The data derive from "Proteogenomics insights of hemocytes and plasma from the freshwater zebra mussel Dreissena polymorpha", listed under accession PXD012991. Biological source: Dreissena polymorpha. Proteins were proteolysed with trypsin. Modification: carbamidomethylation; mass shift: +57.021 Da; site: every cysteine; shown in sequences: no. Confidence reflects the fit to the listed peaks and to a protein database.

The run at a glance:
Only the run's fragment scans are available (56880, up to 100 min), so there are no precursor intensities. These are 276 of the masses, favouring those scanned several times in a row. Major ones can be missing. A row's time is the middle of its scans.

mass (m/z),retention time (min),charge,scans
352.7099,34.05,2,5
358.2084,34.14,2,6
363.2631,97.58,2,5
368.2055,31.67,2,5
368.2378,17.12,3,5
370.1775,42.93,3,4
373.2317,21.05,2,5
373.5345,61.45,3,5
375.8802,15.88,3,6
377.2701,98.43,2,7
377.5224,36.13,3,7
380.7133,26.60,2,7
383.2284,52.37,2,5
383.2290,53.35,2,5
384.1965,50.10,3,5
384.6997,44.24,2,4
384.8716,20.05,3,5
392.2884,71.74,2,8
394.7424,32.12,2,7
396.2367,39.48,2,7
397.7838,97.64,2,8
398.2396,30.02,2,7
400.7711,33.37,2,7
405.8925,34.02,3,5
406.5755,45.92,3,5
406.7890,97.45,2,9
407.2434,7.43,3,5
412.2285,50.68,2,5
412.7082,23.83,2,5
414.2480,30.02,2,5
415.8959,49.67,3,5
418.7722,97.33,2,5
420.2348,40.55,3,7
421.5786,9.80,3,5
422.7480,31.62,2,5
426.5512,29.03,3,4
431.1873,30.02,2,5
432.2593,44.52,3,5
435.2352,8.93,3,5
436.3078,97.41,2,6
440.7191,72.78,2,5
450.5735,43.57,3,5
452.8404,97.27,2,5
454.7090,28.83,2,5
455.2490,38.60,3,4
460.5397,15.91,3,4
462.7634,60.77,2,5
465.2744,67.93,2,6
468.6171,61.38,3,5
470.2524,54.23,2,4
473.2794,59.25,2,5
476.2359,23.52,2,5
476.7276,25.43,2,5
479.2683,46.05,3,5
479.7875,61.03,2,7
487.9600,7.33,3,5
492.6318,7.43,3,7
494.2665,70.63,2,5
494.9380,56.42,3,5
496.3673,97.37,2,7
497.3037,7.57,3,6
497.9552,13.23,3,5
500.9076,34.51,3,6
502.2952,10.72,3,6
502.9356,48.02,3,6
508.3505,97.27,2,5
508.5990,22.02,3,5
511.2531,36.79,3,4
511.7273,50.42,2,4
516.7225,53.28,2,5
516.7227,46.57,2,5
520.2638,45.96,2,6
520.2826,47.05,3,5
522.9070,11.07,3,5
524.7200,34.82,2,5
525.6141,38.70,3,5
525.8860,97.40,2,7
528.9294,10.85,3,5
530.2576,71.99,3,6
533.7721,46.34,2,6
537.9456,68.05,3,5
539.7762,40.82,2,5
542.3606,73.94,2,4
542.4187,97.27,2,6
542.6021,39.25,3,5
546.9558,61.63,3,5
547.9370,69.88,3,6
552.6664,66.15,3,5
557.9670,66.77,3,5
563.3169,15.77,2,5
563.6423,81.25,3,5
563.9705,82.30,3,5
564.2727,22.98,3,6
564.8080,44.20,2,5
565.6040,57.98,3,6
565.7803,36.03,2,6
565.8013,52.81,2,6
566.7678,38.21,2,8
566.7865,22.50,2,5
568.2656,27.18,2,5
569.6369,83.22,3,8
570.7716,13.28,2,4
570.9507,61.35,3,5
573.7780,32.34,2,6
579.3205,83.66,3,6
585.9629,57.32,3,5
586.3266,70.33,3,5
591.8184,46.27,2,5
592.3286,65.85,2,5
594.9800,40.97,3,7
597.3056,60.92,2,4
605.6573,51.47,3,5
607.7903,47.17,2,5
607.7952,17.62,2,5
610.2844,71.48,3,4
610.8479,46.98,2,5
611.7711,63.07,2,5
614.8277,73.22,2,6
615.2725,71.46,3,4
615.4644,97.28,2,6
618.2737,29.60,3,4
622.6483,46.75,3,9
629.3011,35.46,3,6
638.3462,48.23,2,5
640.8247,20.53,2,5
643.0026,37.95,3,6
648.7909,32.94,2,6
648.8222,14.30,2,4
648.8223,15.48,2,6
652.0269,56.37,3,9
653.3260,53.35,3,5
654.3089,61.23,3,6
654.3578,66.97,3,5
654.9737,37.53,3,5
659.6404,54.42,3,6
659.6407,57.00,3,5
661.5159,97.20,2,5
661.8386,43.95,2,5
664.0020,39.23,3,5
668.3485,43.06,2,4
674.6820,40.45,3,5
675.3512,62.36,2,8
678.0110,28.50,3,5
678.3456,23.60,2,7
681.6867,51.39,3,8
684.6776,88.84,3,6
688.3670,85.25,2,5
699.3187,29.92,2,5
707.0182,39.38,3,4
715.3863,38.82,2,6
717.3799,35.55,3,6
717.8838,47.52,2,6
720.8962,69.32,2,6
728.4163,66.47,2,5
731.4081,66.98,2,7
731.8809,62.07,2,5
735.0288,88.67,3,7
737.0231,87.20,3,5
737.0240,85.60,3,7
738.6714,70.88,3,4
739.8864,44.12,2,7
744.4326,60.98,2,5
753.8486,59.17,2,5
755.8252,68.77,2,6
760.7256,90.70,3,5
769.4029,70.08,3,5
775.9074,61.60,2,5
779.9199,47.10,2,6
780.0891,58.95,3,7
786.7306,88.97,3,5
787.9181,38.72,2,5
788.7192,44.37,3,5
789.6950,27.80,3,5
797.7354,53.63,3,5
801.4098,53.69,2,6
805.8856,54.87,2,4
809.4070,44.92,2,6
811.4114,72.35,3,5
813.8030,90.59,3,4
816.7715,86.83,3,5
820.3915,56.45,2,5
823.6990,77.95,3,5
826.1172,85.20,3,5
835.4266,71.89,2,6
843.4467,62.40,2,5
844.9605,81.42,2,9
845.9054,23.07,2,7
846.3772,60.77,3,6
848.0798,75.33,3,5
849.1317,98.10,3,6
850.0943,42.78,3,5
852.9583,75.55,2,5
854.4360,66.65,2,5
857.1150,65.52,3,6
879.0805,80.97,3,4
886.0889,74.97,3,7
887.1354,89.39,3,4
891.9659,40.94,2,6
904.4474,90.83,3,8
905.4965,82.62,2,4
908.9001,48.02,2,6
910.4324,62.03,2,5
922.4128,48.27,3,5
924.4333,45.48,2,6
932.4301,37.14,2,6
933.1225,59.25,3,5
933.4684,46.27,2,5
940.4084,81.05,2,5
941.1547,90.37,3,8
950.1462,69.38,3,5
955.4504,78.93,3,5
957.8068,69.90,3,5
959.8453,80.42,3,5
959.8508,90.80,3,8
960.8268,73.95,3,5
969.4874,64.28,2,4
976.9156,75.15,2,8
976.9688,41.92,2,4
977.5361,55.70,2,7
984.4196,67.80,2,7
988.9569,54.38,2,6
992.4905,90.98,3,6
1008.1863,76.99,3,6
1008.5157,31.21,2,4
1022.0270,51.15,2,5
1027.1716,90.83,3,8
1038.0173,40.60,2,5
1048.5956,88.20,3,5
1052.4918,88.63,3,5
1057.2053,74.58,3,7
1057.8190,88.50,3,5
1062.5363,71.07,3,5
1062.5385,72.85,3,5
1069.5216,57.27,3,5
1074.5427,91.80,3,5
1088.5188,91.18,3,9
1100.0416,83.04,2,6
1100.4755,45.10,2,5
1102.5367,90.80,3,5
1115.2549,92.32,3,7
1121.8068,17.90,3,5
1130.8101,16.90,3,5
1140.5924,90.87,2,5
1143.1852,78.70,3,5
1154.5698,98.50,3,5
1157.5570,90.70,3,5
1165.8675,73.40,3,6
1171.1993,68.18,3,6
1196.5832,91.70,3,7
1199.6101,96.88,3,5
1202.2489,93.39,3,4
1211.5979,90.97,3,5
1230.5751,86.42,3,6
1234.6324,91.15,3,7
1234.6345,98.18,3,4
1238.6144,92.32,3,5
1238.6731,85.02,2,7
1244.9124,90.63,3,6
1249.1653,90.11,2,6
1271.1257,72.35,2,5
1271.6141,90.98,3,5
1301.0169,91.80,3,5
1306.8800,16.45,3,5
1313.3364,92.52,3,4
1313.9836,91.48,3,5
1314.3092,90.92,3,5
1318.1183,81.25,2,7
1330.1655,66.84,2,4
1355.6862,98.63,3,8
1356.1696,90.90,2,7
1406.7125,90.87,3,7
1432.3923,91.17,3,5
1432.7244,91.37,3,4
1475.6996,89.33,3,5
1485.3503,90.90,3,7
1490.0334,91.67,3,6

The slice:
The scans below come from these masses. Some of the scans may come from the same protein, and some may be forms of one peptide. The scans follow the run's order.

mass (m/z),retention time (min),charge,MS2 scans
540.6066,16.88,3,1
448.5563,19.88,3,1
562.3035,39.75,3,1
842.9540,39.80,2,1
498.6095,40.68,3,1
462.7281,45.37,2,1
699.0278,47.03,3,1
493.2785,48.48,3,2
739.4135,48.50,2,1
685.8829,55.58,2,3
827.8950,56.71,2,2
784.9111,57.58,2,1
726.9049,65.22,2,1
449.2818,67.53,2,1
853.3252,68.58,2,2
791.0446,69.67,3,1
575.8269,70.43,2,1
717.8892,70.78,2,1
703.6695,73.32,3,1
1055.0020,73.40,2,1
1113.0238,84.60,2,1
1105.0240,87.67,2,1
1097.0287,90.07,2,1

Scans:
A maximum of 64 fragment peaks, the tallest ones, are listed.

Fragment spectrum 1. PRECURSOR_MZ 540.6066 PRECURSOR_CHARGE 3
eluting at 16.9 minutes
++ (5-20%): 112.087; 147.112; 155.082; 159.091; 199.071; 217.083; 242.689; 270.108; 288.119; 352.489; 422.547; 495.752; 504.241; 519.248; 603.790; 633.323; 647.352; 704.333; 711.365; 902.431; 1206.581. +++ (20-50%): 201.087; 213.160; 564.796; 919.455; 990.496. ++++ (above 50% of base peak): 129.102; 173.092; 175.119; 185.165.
Ranking:
#1 LVAESEAGNTKNTER at M+1 [firm]
Source protein: ATP-binding cassette sub-family F member 1 (DPMN_150046, A0A9D4FCQ6)
Interpreted peaks: 112.09: imm. R-NH3; 173.09: int. AE-CO; 175.12: y1; 185.17: a2; 199.07: int. ES-H2O; 201.09: int. AE; 213.16: b2; 217.08: int. ES; 270.11: int. AES-H2O; 288.12: int. AES; 495.75: y9 2+; 519.25: y4; 603.79: y11 2+; 647.35: y5; 902.43: y8-NH3; 919.46: y8; 990.50: y9; 1206.58: y11

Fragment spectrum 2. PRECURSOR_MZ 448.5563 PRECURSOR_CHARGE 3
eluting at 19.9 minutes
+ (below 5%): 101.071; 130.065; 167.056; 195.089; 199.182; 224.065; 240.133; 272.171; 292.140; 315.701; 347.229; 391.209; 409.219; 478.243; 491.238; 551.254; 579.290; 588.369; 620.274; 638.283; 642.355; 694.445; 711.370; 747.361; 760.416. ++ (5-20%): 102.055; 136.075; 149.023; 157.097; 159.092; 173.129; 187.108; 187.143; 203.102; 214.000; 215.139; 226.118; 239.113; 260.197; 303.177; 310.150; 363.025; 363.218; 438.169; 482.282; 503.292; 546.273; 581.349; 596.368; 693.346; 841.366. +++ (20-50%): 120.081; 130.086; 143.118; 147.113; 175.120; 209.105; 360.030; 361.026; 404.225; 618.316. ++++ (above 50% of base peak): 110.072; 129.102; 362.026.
Ranking:
#1 AHTVSTEDVTQR [firm]
Source protein: Uncharacterized protein (DPMN_107968, A0A9D4K7V7)
Interpreted peaks: 101.07: imm. Q; 102.06: imm. E; 110.07: imm. H; 175.12: y1; 209.11: b2; 292.14: b3-H2O; 303.18: y2; 310.15: b3; 391.21: b4-H2O; 404.23: y3; 409.22: b4; 478.24: b5-H2O; 503.29: y4; 579.29: b6-H2O; 618.32: y5; 747.36: y6; 841.37: b8

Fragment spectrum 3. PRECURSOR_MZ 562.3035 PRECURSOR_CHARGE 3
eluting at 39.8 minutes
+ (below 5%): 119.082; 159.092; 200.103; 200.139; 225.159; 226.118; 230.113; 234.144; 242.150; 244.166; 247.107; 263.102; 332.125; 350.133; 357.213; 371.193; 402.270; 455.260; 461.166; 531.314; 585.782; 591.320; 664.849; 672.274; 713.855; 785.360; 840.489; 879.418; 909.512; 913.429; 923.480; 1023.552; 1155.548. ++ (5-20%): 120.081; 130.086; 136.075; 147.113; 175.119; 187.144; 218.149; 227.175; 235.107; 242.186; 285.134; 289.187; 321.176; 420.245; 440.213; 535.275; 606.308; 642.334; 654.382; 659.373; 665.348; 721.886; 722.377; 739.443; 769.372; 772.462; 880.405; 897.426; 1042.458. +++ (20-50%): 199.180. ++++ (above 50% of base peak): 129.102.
Ranking:
#1 LKDFSANHLQEIAAK [firm]
Source protein: Mitochondrial 3-ketoacyl-coa thiolase (DPMN_008950, A0A9D4N0A8)
Interpreted peaks: 120.08: imm. F; 129.10: y1-H2O; 130.09: y1-NH3; 147.11: y1; 200.14: y2-H2O; 218.15: y2; 225.16: b2-NH3; 242.19: b2; 289.19: y3; 332.13: int. DFS-H2O; 350.13: int. DFS; 357.21: b3; 371.19: int. LQE; 402.27: y4; 455.26: y8 2+; 531.31: y5; 591.32: b5; 659.37: y6; 664.85: y12 2+; 713.86: y13-NH3 2+; 722.38: y13 2+; 772.46: y7; 909.51: y8; 1023.55: y9

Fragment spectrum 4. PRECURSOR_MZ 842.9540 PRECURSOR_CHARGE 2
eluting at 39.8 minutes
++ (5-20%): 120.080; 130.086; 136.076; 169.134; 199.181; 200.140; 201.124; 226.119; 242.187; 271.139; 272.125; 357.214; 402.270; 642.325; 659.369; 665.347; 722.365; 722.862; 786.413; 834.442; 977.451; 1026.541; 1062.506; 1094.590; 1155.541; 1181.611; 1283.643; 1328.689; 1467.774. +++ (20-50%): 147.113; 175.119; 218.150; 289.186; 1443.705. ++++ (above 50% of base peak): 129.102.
The same neutral mass as scan 3, at another charge and at about the same time. Recurring here: scan 3's b2, b3, y1, y2, y3, y4, y6 and y13 2+.
Ranking:
#1 LKDFSANHLQEIAAK [firm]
Source protein: Mitochondrial 3-ketoacyl-coa thiolase (DPMN_008950, A0A9D4N0A8)
Interpreted peaks: 120.08: imm. F; 129.10: y1-H2O; 130.09: y1-NH3; 147.11: y1; 200.14: y2-H2O; 201.12: y2-NH3; 218.15: y2; 242.19: b2; 289.19: y3; 357.21: b3; 402.27: y4; 642.33: b11 2+; 659.37: y6; 722.37: y13 2+; 722.86: y13 2+ isotope; 786.41: y14 2+; 834.44: p-NH3 2+; 1026.54: b9; 1094.59: y10; 1181.61: y11; 1283.64: b11; 1328.69: y12; 1443.71: y13; 1467.77: b13

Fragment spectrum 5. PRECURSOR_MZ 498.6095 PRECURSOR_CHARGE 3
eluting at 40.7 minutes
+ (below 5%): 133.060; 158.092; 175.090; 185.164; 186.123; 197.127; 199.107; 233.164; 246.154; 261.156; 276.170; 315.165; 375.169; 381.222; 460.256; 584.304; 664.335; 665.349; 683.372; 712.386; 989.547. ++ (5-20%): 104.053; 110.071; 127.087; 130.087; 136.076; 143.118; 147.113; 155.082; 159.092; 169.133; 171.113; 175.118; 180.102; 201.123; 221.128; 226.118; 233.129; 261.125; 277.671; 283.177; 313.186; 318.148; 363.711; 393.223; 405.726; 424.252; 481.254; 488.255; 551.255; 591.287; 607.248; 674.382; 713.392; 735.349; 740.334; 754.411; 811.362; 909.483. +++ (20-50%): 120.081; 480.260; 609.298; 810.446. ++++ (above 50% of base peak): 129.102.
Ranking:
#1 IM[+15.9949]GIGPVPSSHAALK [good]
Source protein: Mitochondrial 3-ketoacyl-coa thiolase (DPMN_008950, A0A9D4N0A8)
Interpreted peaks: 104.05: imm. M; 110.07: imm. H; 129.10: y1-H2O; 130.09: y1-NH3; 147.11: y1; 197.13: b2-CH4SO; 233.13: a2; 261.13: b2; 318.15: b3; 375.17: int. M[+15.9949]GIG; 405.73: y8 2+; 424.25: b5-CH4SO; 460.26: a5; 488.26: b5; 551.26: int. PSSHAA; 665.35: b14-H2O 2+; 713.39: y7; 810.45: y8; 989.55: y10-NH3
Further peaks fit a co-eluting peptide: TPGKEAVAMESFAR/3 at m/z 498.59, with 175.12: y1; 199.11: b2; 246.15: y2; 393.22: y3; 584.30: b6; 609.30: y5; 683.37: b7; 740.33: y6; 754.41: b8

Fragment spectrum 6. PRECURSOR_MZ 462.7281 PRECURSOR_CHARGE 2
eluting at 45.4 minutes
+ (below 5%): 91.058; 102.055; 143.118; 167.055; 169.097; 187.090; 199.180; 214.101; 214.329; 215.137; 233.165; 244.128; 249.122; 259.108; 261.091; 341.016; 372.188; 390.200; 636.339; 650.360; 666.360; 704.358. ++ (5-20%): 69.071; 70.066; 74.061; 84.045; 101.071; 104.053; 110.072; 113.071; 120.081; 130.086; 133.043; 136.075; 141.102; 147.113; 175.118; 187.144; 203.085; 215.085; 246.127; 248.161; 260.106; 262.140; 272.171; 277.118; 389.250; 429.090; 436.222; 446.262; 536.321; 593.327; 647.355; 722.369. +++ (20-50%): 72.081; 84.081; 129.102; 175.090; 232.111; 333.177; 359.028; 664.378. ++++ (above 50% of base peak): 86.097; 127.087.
Ranking:
#1 AMEFIADK [firm]
Source protein: Thioredoxin domain-containing protein (DPMN_088723, A0A9D4QXI4)
Interpreted peaks: 84.05: imm. E-H2O; 84.08: imm. K-NH3; 86.10: imm. L/I; 102.06: imm. E; 104.05: imm. M; 120.08: imm. F; 129.10: y1-H2O; 130.09: y1-NH3; 147.11: y1; 175.09: a2; 203.09: b2; 244.13: y2-H2O; 262.14: y2; 333.18: y3; 390.20: int. EFI; 446.26: y4; 593.33: y5; 704.36: y6-H2O; 722.37: y6

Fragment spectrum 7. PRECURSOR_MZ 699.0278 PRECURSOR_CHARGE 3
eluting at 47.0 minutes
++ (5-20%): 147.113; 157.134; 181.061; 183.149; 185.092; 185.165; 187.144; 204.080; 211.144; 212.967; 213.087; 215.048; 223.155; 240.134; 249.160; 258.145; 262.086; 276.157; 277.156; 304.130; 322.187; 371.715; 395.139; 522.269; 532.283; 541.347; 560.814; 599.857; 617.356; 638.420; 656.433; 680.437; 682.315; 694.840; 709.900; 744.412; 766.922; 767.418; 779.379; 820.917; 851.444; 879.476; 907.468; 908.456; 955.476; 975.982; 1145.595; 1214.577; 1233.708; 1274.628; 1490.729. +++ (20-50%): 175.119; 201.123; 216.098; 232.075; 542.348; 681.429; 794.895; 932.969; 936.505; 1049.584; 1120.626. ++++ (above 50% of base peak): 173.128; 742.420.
Ranking:
#1 SITNM[+15.9949]NGGAIALGHPLAASGAR [firm]
Source protein: Mitochondrial 3-ketoacyl-coa thiolase (DPMN_008950, A0A9D4N0A8)
Interpreted peaks: 173.13: a2; 175.12: y1; 201.12: b2; 216.10: int. ASG; 371.72: y8 2+; 532.28: y6; 560.81: y12 2+; 617.36: y13 2+; 709.90: y16 2+; 742.42: y8; 766.92: y17 2+; 767.42: y17 2+ isotope; 879.48: y9; 936.51: y10; 1049.58: y11; 1120.63: y12; 1233.71: y13

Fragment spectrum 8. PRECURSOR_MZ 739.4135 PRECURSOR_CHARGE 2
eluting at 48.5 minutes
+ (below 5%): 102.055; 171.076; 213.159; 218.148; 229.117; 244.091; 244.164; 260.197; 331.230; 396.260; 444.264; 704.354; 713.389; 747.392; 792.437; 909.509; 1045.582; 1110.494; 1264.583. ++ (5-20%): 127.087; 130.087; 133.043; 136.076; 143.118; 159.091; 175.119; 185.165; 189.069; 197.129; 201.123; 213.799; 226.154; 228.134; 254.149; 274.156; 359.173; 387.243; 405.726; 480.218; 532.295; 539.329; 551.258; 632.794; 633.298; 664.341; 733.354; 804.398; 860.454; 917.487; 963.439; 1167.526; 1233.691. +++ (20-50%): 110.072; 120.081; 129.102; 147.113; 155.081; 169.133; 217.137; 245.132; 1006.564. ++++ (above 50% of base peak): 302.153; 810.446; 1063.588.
Against scan 5, this peptide measures about 15.99 Da lighter. The peaks in common include scan 5's y1, y7, y8 and y8 2+. Moved by the same mass: that scan's b2 to 245.13, b3 to 302.15.
Ranking:
#1 IMGIGPVPSSHAALK [firm]
Source protein: Mitochondrial 3-ketoacyl-coa thiolase (DPMN_008950, A0A9D4N0A8)
Interpreted peaks: 110.07: imm. H; 127.09: int. GP-CO; 129.10: y1-H2O; 130.09: y1-NH3; 147.11: y1; 155.08: int. GP; 169.13: int. PV-CO; 189.07: int. MG; 197.13: int. PV; 217.14: a2; 228.13: int. GIG; 245.13: b2; 254.15: int. GPV; 260.20: y2; 274.16: a3; 302.15: b3; 331.23: y3; 359.17: int. MGIG; 405.73: y8 2+; 480.22: int. PSSHA; 532.30: y11 2+; 539.33: y5; 551.26: int. PSSHAA; 713.39: y7; 792.44: y8-H2O; 810.45: y8; 909.51: y9; 1006.56: y10; 1045.58: y11-H2O; 1063.59: y11; 1233.69: y13
Further peaks fit a co-eluting peptide: VLPGFGSDAATNEAK/2 at m/z 738.87, with 213.16: b2; 218.15: y2; 704.35: y7; 963.44: y10; 1167.53: y12; 1264.58: y13

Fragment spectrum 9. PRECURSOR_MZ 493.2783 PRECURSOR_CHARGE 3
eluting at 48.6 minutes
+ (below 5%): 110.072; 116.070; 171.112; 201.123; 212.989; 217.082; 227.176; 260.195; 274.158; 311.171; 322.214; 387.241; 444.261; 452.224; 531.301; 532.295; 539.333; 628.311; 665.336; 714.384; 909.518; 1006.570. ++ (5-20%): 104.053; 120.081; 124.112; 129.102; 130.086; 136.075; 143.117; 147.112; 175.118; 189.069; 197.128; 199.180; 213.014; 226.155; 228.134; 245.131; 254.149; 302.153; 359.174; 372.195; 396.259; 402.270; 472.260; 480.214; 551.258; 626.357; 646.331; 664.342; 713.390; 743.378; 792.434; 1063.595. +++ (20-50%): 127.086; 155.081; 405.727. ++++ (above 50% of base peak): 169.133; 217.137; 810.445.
The same neutral mass as scan 8, in a different charge state and at about the same time. Recurring here: scan 8's y5, y7, y8, y8 2+, y9, y10, y11 and y11 2+.
Ranking:
#1 IMGIGPVPSSHAALK [firm]
Source protein: Mitochondrial 3-ketoacyl-coa thiolase (DPMN_008950, A0A9D4N0A8)
Interpreted peaks: 104.05: imm. M; 110.07: imm. H; 127.09: int. GP-CO; 129.10: y1-H2O; 130.09: y1-NH3; 143.12: int. GI-CO; 147.11: y1; 155.08: int. GP; 169.13: int. PV-CO; 171.11: int. GI; 189.07: int. MG; 197.13: int. PV; 217.14: a2; 228.13: int. GIG; 245.13: b2; 254.15: int. GPV; 260.20: y2; 274.16: a3; 302.15: b3; 359.17: int. MGIG; 402.27: y4; 405.73: y8 2+; 444.26: a5; 472.26: b5; 532.30: y11 2+; 539.33: y5; 551.26: int. PSSHAA; 626.36: y6; 713.39: y7; 792.43: y8-H2O; 810.45: y8; 909.52: y9; 1006.57: y10; 1063.60: y11

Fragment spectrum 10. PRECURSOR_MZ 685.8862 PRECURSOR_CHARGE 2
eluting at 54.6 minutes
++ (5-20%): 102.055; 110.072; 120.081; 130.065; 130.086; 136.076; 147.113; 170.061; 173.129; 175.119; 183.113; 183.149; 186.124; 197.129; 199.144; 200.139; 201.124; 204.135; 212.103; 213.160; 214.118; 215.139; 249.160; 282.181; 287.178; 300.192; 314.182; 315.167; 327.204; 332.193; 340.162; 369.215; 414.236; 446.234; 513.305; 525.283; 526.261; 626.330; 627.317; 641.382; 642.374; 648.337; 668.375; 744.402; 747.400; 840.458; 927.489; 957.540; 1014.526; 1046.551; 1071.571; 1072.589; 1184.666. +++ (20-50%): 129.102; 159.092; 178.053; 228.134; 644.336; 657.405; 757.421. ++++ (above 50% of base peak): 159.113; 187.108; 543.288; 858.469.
Ranking:
#1 SVLNVTLTPNQGK [firm]
Source protein: MHD domain-containing protein (DPMN_056118, A0A9D4HR79)
Interpreted peaks: 129.10: y1-H2O; 130.09: y1-NH3; 147.11: y1; 159.11: a2; 173.13: int. VT-CO; 183.11: int. VT-H2O; 186.12: y2-H2O; 187.11: b2; 197.13: int. TL-H2O; 200.14: int. LN-CO; 201.12: int. VT; 204.14: y2; 212.10: int. PN; 213.16: int. VL; 214.12: int. NV; 215.14: int. TL; 228.13: int. LN; 282.18: b3-H2O; 300.19: b3; 314.18: y3-H2O; 315.17: y3-NH3; 327.20: int. VLN; 332.19: y3; 340.16: int. PNQ; 414.24: b4; 446.23: y4; 513.31: b5; 526.26: y5-NH3; 543.29: y5; 626.33: y6-H2O; 627.32: y6-NH3; 642.37: y12 2+; 644.34: y6; 757.42: y7; 840.46: y8-H2O; 858.47: y8; 957.54: y9; 1071.57: y10; 1184.67: y11

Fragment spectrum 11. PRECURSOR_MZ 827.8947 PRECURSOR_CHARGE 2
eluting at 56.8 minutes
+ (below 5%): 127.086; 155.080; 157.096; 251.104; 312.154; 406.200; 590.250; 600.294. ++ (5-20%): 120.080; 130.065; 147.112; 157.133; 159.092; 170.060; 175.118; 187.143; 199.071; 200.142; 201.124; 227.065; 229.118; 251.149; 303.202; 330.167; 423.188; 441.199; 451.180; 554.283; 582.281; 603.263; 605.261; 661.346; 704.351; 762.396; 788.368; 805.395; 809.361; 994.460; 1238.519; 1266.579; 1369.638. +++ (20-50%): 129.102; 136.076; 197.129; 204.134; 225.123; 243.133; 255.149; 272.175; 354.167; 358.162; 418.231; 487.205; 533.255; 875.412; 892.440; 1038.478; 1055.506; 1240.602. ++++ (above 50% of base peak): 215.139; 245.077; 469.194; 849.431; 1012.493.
Ranking: unidentified

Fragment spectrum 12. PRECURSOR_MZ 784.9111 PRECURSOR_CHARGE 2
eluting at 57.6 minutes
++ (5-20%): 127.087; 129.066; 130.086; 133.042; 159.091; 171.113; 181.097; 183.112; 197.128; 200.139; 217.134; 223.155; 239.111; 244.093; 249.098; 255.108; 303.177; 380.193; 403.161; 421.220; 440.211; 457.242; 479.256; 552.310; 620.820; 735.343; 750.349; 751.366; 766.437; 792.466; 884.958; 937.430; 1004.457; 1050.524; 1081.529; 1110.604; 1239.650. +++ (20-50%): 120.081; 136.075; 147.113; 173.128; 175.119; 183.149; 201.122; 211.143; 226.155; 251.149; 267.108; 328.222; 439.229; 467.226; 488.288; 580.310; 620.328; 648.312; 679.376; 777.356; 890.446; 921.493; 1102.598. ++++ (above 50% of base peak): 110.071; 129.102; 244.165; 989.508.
Ranking:
#1 TVEHLVLECPFPK [firm]
Source protein: MHD domain-containing protein (DPMN_056118, A0A9D4HR79)
Interpreted peaks: 110.07: imm. H; 120.08: imm. F; 129.10: y1-H2O; 130.09: y1-NH3; 133.04: imm. C(cam); 147.11: y1; 173.13: a2; 183.11: b2-H2O; 201.12: b2; 223.16: int. HL-CO; 226.16: y2-H2O; 239.11: int. EH-CO; 244.17: y2; 249.10: int. EH-H2O; 251.15: int. HL; 267.11: int. EH; 380.19: int. EHL; 403.16: int. LEC; 439.23: a4; 467.23: b4; 488.29: y4; 552.31: a5; 580.31: b5; 620.33: y10 2+; 648.31: y5; 679.38: b6; 777.36: y6; 792.47: b7; 890.45: y7; 921.49: b8; 989.51: y8; 1081.53: b9; 1102.60: y9; 1239.65: y10

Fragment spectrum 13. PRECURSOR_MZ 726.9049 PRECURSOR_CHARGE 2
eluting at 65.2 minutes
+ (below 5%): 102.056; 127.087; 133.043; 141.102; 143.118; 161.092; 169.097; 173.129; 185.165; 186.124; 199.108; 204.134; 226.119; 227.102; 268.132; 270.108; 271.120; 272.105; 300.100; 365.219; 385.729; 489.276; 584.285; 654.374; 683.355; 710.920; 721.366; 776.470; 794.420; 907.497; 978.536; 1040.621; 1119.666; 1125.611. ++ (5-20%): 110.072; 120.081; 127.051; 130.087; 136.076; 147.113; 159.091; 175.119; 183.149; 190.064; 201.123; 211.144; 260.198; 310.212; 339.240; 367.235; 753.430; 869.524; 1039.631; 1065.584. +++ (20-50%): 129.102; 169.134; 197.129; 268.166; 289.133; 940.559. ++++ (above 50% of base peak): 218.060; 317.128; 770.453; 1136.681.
Ranking:
#1 CGVPVAVPALTVNR [firm]
Source protein: Mitochondrial 3-ketoacyl-coa thiolase (DPMN_008950, A0A9D4N0A8)
Interpreted peaks: 133.04: a1; 141.10: int. PA-CO; 169.10: int. PA; 169.13: int. VP-CO; 173.13: int. TV-CO; 175.12: y1; 190.06: a2; 197.13: int. VP; 201.12: int. TV; 218.06: b2; 268.17: int. PVA; 289.13: a3; 317.13: b3; 367.24: int. VPVA; 385.73: y7 2+; 489.28: y4; 584.29: b6; 683.36: b7; 753.43: y7-NH3; 770.45: y7; 869.52: y8; 940.56: y9; 1039.63: y10; 1065.58: b11; 1136.68: y11

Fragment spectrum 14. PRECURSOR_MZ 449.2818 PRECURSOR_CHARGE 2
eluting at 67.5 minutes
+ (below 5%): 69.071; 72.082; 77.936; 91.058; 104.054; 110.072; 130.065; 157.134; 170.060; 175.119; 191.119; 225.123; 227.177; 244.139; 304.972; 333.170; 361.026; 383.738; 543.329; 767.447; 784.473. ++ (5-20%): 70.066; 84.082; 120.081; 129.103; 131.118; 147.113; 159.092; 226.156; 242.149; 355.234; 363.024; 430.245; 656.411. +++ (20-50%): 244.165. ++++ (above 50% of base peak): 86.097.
Ranking:
#1 IQLLWPK [firm]
Source protein: Uncharacterized protein (DPMN_107968, A0A9D4K7V7)
Interpreted peaks: 70.07: imm. P; 84.08: imm. K-NH3; 86.10: imm. L/I; 129.10: y1-H2O; 147.11: y1; 159.09: imm. W; 225.12: b2-NH3; 226.16: y2-H2O; 227.18: int. LL; 242.15: b2; 244.17: y2; 355.23: b3; 430.25: y3; 543.33: y4; 656.41: y5; 767.45: y6-NH3; 784.47: y6

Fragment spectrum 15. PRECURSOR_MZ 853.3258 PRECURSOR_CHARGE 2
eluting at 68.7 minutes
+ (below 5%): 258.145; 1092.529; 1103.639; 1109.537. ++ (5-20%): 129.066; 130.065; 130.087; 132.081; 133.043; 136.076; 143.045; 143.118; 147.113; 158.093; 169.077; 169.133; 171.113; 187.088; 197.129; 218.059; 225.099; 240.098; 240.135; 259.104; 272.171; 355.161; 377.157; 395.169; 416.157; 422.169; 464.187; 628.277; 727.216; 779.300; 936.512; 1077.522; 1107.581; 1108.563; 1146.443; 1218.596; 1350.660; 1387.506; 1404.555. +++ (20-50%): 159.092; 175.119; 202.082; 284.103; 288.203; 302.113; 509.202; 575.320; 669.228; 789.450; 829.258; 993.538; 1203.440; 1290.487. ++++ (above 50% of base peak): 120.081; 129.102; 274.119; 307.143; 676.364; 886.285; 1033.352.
Ranking:
#1 DWNSGLFGCCSDCK [firm]
Source protein: Cornifelin (DPMN_054661, A0A9D4CPW3)
Interpreted peaks: 120.08: imm. F; 129.10: y1-H2O; 130.09: y1-NH3; 133.04: imm. C(cam); 143.12: int. GL-CO; 147.11: y1; 159.09: imm. W; 171.11: int. GL; 202.08: int. NS; 218.06: int. GC; 240.14: int. SGL-H2O; 258.15: int. SGL; 259.10: int. NSG; 274.12: a2; 284.10: b2-H2O; 302.11: b2; 307.14: y2; 416.16: b3; 422.17: y3; 509.20: y4; 669.23: y5; 829.26: y6; 886.29: y7; 1033.35: y8; 1146.44: y9; 1203.44: y10; 1290.49: y11; 1387.51: y12-NH3

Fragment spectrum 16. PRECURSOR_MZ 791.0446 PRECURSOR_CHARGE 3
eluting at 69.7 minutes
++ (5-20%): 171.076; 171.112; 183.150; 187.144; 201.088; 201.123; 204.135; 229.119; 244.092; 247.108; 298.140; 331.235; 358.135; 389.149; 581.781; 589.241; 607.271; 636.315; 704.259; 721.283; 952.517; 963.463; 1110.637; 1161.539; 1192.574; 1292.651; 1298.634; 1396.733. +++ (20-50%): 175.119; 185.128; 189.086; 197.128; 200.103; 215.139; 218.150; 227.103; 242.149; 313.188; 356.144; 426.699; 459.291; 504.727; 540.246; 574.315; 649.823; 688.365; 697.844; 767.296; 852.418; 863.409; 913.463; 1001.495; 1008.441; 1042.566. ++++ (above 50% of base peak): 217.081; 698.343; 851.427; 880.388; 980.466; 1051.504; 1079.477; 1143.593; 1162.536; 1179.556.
Ranking:
#1 SEFKDCIQAIQAEYNDQLAK [firm]
Source protein: Uncharacterized protein (DPMN_148574, A0A9D4FC52)
Interpreted peaks: 185.13: int. AI; 189.09: a2; 200.10: int. QA; 201.09: int. AE; 201.12: y2-NH3; 217.08: b2; 218.15: y2; 242.15: int. IQ; 244.09: int. DQ; 313.19: int. IQA; 331.24: y3; 358.14: int. NDQ; 389.15: int. DCI; 459.29: y4; 504.73: b8 2+; 540.25: b9 2+; 574.32: y5; 581.78: y10-NH3 2+; 607.27: b5; 688.37: y6; 767.30: b6; 851.43: y7; 880.39: b7; 980.47: y8; 1008.44: b8; 1051.50: y9; 1079.48: b9; 1161.54: y10-H2O; 1162.54: y10-NH3; 1179.56: y10; 1192.57: b10; 1292.65: y11

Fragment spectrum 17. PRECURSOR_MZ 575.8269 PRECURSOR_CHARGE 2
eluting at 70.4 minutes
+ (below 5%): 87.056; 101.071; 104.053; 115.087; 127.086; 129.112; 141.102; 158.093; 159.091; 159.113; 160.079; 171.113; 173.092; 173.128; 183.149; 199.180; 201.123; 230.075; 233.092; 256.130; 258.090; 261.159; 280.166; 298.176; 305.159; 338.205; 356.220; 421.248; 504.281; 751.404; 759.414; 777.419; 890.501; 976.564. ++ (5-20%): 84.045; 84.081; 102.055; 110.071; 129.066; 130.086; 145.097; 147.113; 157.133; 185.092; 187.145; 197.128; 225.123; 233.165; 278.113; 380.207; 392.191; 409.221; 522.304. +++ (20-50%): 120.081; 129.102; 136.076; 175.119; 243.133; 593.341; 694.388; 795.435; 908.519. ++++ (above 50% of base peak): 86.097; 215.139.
Ranking:
#1 EILTTALSFR [firm]
Source protein: Mab-21-like HhH/H2TH-like domain-containing protein (DPMN_065374, A0A9D4CFA6)
Interpreted peaks: 84.05: imm. E-H2O; 86.10: imm. L/I; 102.06: a1; 120.08: imm. F; 129.11: imm. R; 145.10: int. TA-CO; 158.09: y1-NH3; 173.09: int. TA; 173.13: int. LS-CO; 175.12: y1; 201.12: int. LS; 215.14: a2; 225.12: b2-H2O; 243.13: b2; 305.16: y2-NH3; 338.21: b3-H2O; 356.22: b3; 392.19: y3-NH3; 409.22: y3; 522.30: y4; 593.34: y5; 694.39: y6; 777.42: y7-H2O; 795.44: y7; 890.50: y8-H2O; 908.52: y8

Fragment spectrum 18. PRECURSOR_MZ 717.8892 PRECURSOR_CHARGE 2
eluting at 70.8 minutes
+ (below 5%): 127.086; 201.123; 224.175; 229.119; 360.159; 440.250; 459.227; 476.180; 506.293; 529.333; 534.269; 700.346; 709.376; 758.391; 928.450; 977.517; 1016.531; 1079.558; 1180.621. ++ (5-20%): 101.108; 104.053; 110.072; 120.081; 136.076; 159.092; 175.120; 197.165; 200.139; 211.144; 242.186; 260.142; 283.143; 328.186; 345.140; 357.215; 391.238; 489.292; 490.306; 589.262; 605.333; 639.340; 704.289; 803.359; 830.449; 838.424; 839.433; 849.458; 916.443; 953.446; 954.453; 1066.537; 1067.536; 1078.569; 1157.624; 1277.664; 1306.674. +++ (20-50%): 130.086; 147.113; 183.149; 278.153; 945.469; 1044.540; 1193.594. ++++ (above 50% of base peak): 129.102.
Ranking:
#1 KLDTQMLDVLMK [firm]
Source protein: Actin-related protein 2/3 complex subunit 5 (DPMN_111795, A0A9D4KEX7)
Interpreted peaks: 101.11: a1; 104.05: imm. M; 129.10: y1-H2O; 130.09: y1-NH3; 147.11: y1; 201.12: int. LD-CO; 224.18: b2-H2O; 229.12: int. LD; 242.19: b2; 260.14: y2-H2O; 278.15: y2; 328.19: int. LDV; 345.14: int. DTQ; 357.22: b3; 360.16: int. MLD; 391.24: y3; 440.25: b4-H2O; 459.23: int. MLDV; 476.18: int. DTQM; 490.31: y4; 605.33: y5; 709.38: p-NH3 2+; 830.45: b7; 849.46: y7; 928.45: b8-NH3; 945.47: b8; 977.52: y8; 1044.54: b9; 1078.57: y9; 1157.62: b10; 1193.59: y10; 1306.67: y11
Further peaks fit a co-eluting peptide: GVPLLDAYDKWR/2 at m/z 716.88, with 175.12: y1; 489.29: y3; 838.42: y6; 953.45: y7; 1066.54: y8

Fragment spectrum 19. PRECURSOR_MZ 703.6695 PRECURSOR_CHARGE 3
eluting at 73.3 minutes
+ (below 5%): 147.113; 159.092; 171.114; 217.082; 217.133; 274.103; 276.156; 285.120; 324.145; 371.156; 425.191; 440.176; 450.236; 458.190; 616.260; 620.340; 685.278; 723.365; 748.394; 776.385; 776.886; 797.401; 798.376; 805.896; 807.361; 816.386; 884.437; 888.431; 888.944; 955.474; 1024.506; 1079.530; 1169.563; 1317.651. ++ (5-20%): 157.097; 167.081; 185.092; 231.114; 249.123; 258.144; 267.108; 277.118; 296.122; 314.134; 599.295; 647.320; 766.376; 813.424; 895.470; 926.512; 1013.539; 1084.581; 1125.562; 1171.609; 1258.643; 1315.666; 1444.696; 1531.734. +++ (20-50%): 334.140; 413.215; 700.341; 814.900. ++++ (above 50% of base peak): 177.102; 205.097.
Ranking:
#1 GFEFPSEGSSASLLTWHEK [firm]
Source protein: Actin-related protein 2/3 complex subunit 5 (DPMN_111795, A0A9D4KEX7)
Interpreted peaks: 147.11: y1; 157.10: int. PS-CO; 159.09: imm. W; 167.08: int. PS-H2O; 177.10: a2; 185.09: int. PS; 205.10: b2; 217.08: int. SE; 249.12: int. FE-CO; 258.14: y2-H2O; 267.11: int. HE; 274.10: int. SEG; 276.16: y2; 277.12: int. FE; 296.12: int. PSE-H2O; 314.13: int. PSE; 324.15: int. WH; 334.14: b3; 371.16: int. PSEG; 413.22: y3; 425.19: int. TWH; 458.19: int. PSEGS; 599.30: y4; 700.34: y5; 766.38: y14 2+; 805.90: y15-H2O 2+; 813.42: y6; 814.90: y15 2+; 888.43: y16 2+; 926.51: y7; 1013.54: y8; 1084.58: y9; 1171.61: y10; 1258.64: y11; 1315.67: y12; 1444.70: y13; 1531.73: y14

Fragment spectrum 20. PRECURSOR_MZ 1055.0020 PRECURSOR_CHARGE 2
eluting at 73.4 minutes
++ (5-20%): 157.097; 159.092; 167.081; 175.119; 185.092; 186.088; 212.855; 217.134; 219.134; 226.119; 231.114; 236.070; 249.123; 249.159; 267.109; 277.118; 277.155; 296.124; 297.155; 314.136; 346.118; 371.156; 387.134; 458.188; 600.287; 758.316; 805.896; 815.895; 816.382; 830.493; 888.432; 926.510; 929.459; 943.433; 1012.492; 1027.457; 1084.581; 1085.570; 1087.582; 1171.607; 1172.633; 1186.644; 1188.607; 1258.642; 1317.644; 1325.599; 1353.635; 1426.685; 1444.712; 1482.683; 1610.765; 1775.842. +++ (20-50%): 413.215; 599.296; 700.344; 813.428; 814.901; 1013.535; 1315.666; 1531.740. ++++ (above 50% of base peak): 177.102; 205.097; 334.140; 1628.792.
The same neutral mass as scan 19, in a different charge state and at about the same time. Recurring here: that scan's y9, y10, y11, y12, y13, y14, y15 2+ and y16 2+.
Ranking:
#1 GFEFPSEGSSASLLTWHEK [firm]
Source protein: Actin-related protein 2/3 complex subunit 5 (DPMN_111795, A0A9D4KEX7)
Interpreted peaks: 157.10: int. PS-CO; 159.09: imm. W; 167.08: int. PS-H2O; 177.10: a2; 185.09: int. PS; 205.10: b2; 249.12: int. FE-CO; 267.11: int. HE; 277.12: int. FE; 296.12: int. PSE-H2O; 314.14: int. PSE; 334.14: b3; 371.16: int. PSEG; 413.22: y3; 458.19: int. PSEGS; 599.30: y4; 700.34: y5; 805.90: y15-H2O 2+; 813.43: y6; 814.90: y15 2+; 888.43: y16 2+; 926.51: y7; 1013.54: y8; 1084.58: y9; 1171.61: y10; 1258.64: y11; 1315.67: y12; 1426.69: y13-H2O; 1444.71: y13; 1531.74: y14; 1628.79: y15

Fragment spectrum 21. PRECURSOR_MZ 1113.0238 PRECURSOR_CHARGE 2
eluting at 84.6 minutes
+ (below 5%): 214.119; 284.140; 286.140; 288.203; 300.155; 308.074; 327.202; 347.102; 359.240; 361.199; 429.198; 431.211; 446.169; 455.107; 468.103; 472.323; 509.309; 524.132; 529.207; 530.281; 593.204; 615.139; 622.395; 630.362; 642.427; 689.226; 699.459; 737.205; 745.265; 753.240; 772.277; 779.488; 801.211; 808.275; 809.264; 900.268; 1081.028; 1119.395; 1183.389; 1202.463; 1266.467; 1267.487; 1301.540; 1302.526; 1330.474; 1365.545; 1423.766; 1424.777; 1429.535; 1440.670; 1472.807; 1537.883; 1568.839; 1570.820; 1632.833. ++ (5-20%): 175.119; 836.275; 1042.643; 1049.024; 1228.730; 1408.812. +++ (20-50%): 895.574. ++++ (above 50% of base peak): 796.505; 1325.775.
Ranking:
#1 VGECM[+15.9949]CM[+15.9949]PWFVPGGLLALR [firm]
Source protein: Cornifelin (DPMN_054661, A0A9D4CPW3)
Interpreted peaks: 175.12: y1; 284.14: int. PW; 286.14: b3; 288.20: y2; 308.07: int. CM[+15.9949]; 347.10: int. GEC; 359.24: y3; 431.21: int. PWF; 446.17: b4; 455.11: int. M[+15.9949]CM[+15.9949]; 468.10: int. CM[+15.9949]C; 472.32: y4; 509.31: int. PGGLLA; 529.21: b5-CH4SO; 593.20: b5; 615.14: int. CM[+15.9949]CM[+15.9949]; 642.43: y6; 699.46: y7; 753.24: b6; 779.49: y8-NH3; 796.51: y8; 836.28: b7-CH4SO; 895.57: y9; 900.27: b7; 1042.64: y10; 1081.03: p-CH4SO 2+; 1183.39: b9; 1228.73: y11; 1266.47: b10-CH4SO; 1325.78: y12; 1330.47: b10; 1365.55: b11-CH4SO; 1408.81: y13-CH4SO; 1429.54: b11; 1472.81: y13; 1568.84: y14-CH4SO; 1632.83: y14

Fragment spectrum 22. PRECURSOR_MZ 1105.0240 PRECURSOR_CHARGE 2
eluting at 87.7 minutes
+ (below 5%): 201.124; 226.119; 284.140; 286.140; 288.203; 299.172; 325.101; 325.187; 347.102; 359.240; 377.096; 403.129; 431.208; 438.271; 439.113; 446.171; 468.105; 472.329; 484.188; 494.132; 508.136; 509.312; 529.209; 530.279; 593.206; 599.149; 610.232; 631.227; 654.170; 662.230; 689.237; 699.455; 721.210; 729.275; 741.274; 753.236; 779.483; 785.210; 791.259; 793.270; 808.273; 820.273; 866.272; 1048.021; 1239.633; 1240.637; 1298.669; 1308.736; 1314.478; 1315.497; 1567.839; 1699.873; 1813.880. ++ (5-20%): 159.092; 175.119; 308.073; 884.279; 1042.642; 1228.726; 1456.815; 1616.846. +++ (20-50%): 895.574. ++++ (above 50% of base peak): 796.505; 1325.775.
Relative to scan 21, the neutral mass is about 16.00 Da lighter. The peaks in common include that scan's y3, y4, y7, y8, y9, y10, y11 and y12. Shifted by that mass: scan 21's b7 to 884.28, b10 to 1314.48, y13 to 1456.82, y14 to 1616.85.
Ranking:
#1 VGECM[+15.9949]CMPWFVPGGLLALR [firm]
Source protein: Cornifelin (DPMN_054661, A0A9D4CPW3)
Interpreted peaks: 159.09: imm. W; 175.12: y1; 284.14: int. PW; 286.14: b3; 288.20: y2; 308.07: int. CM[+15.9949]; 325.19: int. PGGL; 347.10: int. GEC; 359.24: y3; 431.21: int. PWF; 438.27: int. PGGLL; 439.11: int. M[+15.9949]CM; 446.17: b4; 468.11: int. CM[+15.9949]C; 472.33: y4; 509.31: int. PGGLLA; 529.21: b5-CH4SO; 530.28: int. PWFV; 593.21: b5; 599.15: int. CM[+15.9949]CM; 689.24: b6-CH4SO; 699.46: y7; 753.24: b6; 779.48: y8-NH3; 796.51: y8; 866.27: b7-H2O; 884.28: b7; 895.57: y9; 1042.64: y10; 1228.73: y11; 1308.74: y12-NH3; 1314.48: b10; 1325.78: y12; 1456.82: y13; 1616.85: y14; 1699.87: y15-CH4SO

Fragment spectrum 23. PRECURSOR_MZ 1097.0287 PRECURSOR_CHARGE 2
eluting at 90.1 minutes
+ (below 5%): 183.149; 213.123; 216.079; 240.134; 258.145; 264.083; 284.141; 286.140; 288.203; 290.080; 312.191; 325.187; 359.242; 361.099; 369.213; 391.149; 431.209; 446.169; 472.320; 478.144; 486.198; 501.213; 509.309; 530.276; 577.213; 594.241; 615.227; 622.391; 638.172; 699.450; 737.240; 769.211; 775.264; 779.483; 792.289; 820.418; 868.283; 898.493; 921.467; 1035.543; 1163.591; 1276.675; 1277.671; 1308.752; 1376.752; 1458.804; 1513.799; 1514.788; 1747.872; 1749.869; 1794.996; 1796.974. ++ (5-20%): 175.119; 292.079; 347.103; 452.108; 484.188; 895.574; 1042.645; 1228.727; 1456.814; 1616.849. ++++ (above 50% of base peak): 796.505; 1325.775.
Relative to scan 22, this peptide measures about 15.99 Da lighter. The peaks in common include scan 22's y7, y8, y9, y10, y11, y12, y13 and y14. Shifted by that mass: scan 22's b5 to 577.21, b6 to 737.24, b7 to 868.28.
Ranking:
#1 VGECMCMPWFVPGGLLALR [firm]
Source protein: Cornifelin (DPMN_054661, A0A9D4CPW3)
Interpreted peaks: 175.12: y1; 258.15: a3; 264.08: int. CM-CO; 284.14: int. PW; 286.14: b3; 288.20: y2; 290.08: int. EC; 292.08: int. CM; 325.19: int. PGGL; 347.10: int. GEC; 359.24: y3; 431.21: int. PWF; 446.17: b4; 452.11: int. CMC; 472.32: y4; 478.14: int. GECM; 509.31: int. PGGLLA; 530.28: int. PWFV; 577.21: b5; 699.45: y7; 737.24: b6; 779.48: y8-NH3; 796.51: y8; 868.28: b7; 895.57: y9; 1042.65: y10; 1228.73: y11; 1308.75: y12-NH3; 1325.78: y12; 1456.81: y13; 1616.85: y14; 1747.87: y15

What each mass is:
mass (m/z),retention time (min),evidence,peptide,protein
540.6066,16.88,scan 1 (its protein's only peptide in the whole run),LVAESEAGNTKNTER at M+1,ATP-binding cassette sub-family F member 1 (A0A9D4FCQ6) (rests on one peptide)
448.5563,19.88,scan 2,AHTVSTEDVTQR,Uncharacterized protein (A0A9D4K7V7)
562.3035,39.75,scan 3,LKDFSANHLQEIAAK,Mitochondrial 3-ketoacyl-coa thiolase (A0A9D4N0A8)
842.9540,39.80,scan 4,LKDFSANHLQEIAAK,Mitochondrial 3-ketoacyl-coa thiolase (A0A9D4N0A8)
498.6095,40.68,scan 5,IM[+15.9949]GIGPVPSSHAALK,Mitochondrial 3-ketoacyl-coa thiolase (A0A9D4N0A8)
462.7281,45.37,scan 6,AMEFIADK,Thioredoxin domain-containing protein (A0A9D4QXI4)
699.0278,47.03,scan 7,SITNM[+15.9949]NGGAIALGHPLAASGAR,Mitochondrial 3-ketoacyl-coa thiolase (A0A9D4N0A8)
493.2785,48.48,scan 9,IMGIGPVPSSHAALK,Mitochondrial 3-ketoacyl-coa thiolase (A0A9D4N0A8)
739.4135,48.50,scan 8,IMGIGPVPSSHAALK,Mitochondrial 3-ketoacyl-coa thiolase (A0A9D4N0A8)
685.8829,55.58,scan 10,SVLNVTLTPNQGK,MHD domain-containing protein (A0A9D4HR79)
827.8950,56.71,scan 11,unknown,-
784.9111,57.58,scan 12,TVEHLVLECPFPK,MHD domain-containing protein (A0A9D4HR79)
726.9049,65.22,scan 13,CGVPVAVPALTVNR,Mitochondrial 3-ketoacyl-coa thiolase (A0A9D4N0A8)
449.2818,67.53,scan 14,IQLLWPK,Uncharacterized protein (A0A9D4K7V7)
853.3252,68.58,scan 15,DWNSGLFGCCSDCK,Cornifelin (A0A9D4CPW3)
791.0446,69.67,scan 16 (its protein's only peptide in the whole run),SEFKDCIQAIQAEYNDQLAK,Uncharacterized protein (A0A9D4FC52) (rests on one peptide)
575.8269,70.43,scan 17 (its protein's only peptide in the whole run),EILTTALSFR,Mab-21-like HhH/H2TH-like domain-containing protein (A0A9D4CFA6) (rests on one peptide)
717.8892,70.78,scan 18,KLDTQMLDVLMK,Actin-related protein 2/3 complex subunit 5 (A0A9D4KEX7)
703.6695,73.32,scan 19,GFEFPSEGSSASLLTWHEK,Actin-related protein 2/3 complex subunit 5 (A0A9D4KEX7)
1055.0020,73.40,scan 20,GFEFPSEGSSASLLTWHEK,Actin-related protein 2/3 complex subunit 5 (A0A9D4KEX7)
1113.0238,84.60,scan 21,VGECM[+15.9949]CM[+15.9949]PWFVPGGLLALR,Cornifelin (A0A9D4CPW3)
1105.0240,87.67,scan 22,VGECM[+15.9949]CMPWFVPGGLLALR,Cornifelin (A0A9D4CPW3)
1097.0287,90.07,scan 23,VGECMCMPWFVPGGLLALR,Cornifelin (A0A9D4CPW3)

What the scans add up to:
- Scans 2 and 14: 2 peptides of Uncharacterized protein (DPMN_107968, A0A9D4K7V7). These scans cover residues 88-94 and 1298-1309 of its 1375 residues.
- Scans 3, 4, 5, 7, 8, 9 and 13: 4 peptides of Mitochondrial 3-ketoacyl-coa thiolase (DPMN_008950, A0A9D4N0A8). These scans cover residues 27-41, 80-93, 294-308 and 342-363 of its 399 residues.
- Scans 10 and 12: 2 peptides of MHD domain-containing protein (DPMN_056118, A0A9D4HR79). These scans cover residues 304-329 of its 418 residues.
- Scans 15, 21, 22 and 23: 2 peptides of Cornifelin (DPMN_054661, A0A9D4CPW3). These scans cover residues 55-68 and 88-106 of its 146 residues.
- Scans 18, 19 and 20: 2 peptides of Actin-related protein 2/3 complex subunit 5 (DPMN_111795, A0A9D4KEX7). These scans cover residues 83-94 and 99-117 of its 137 residues.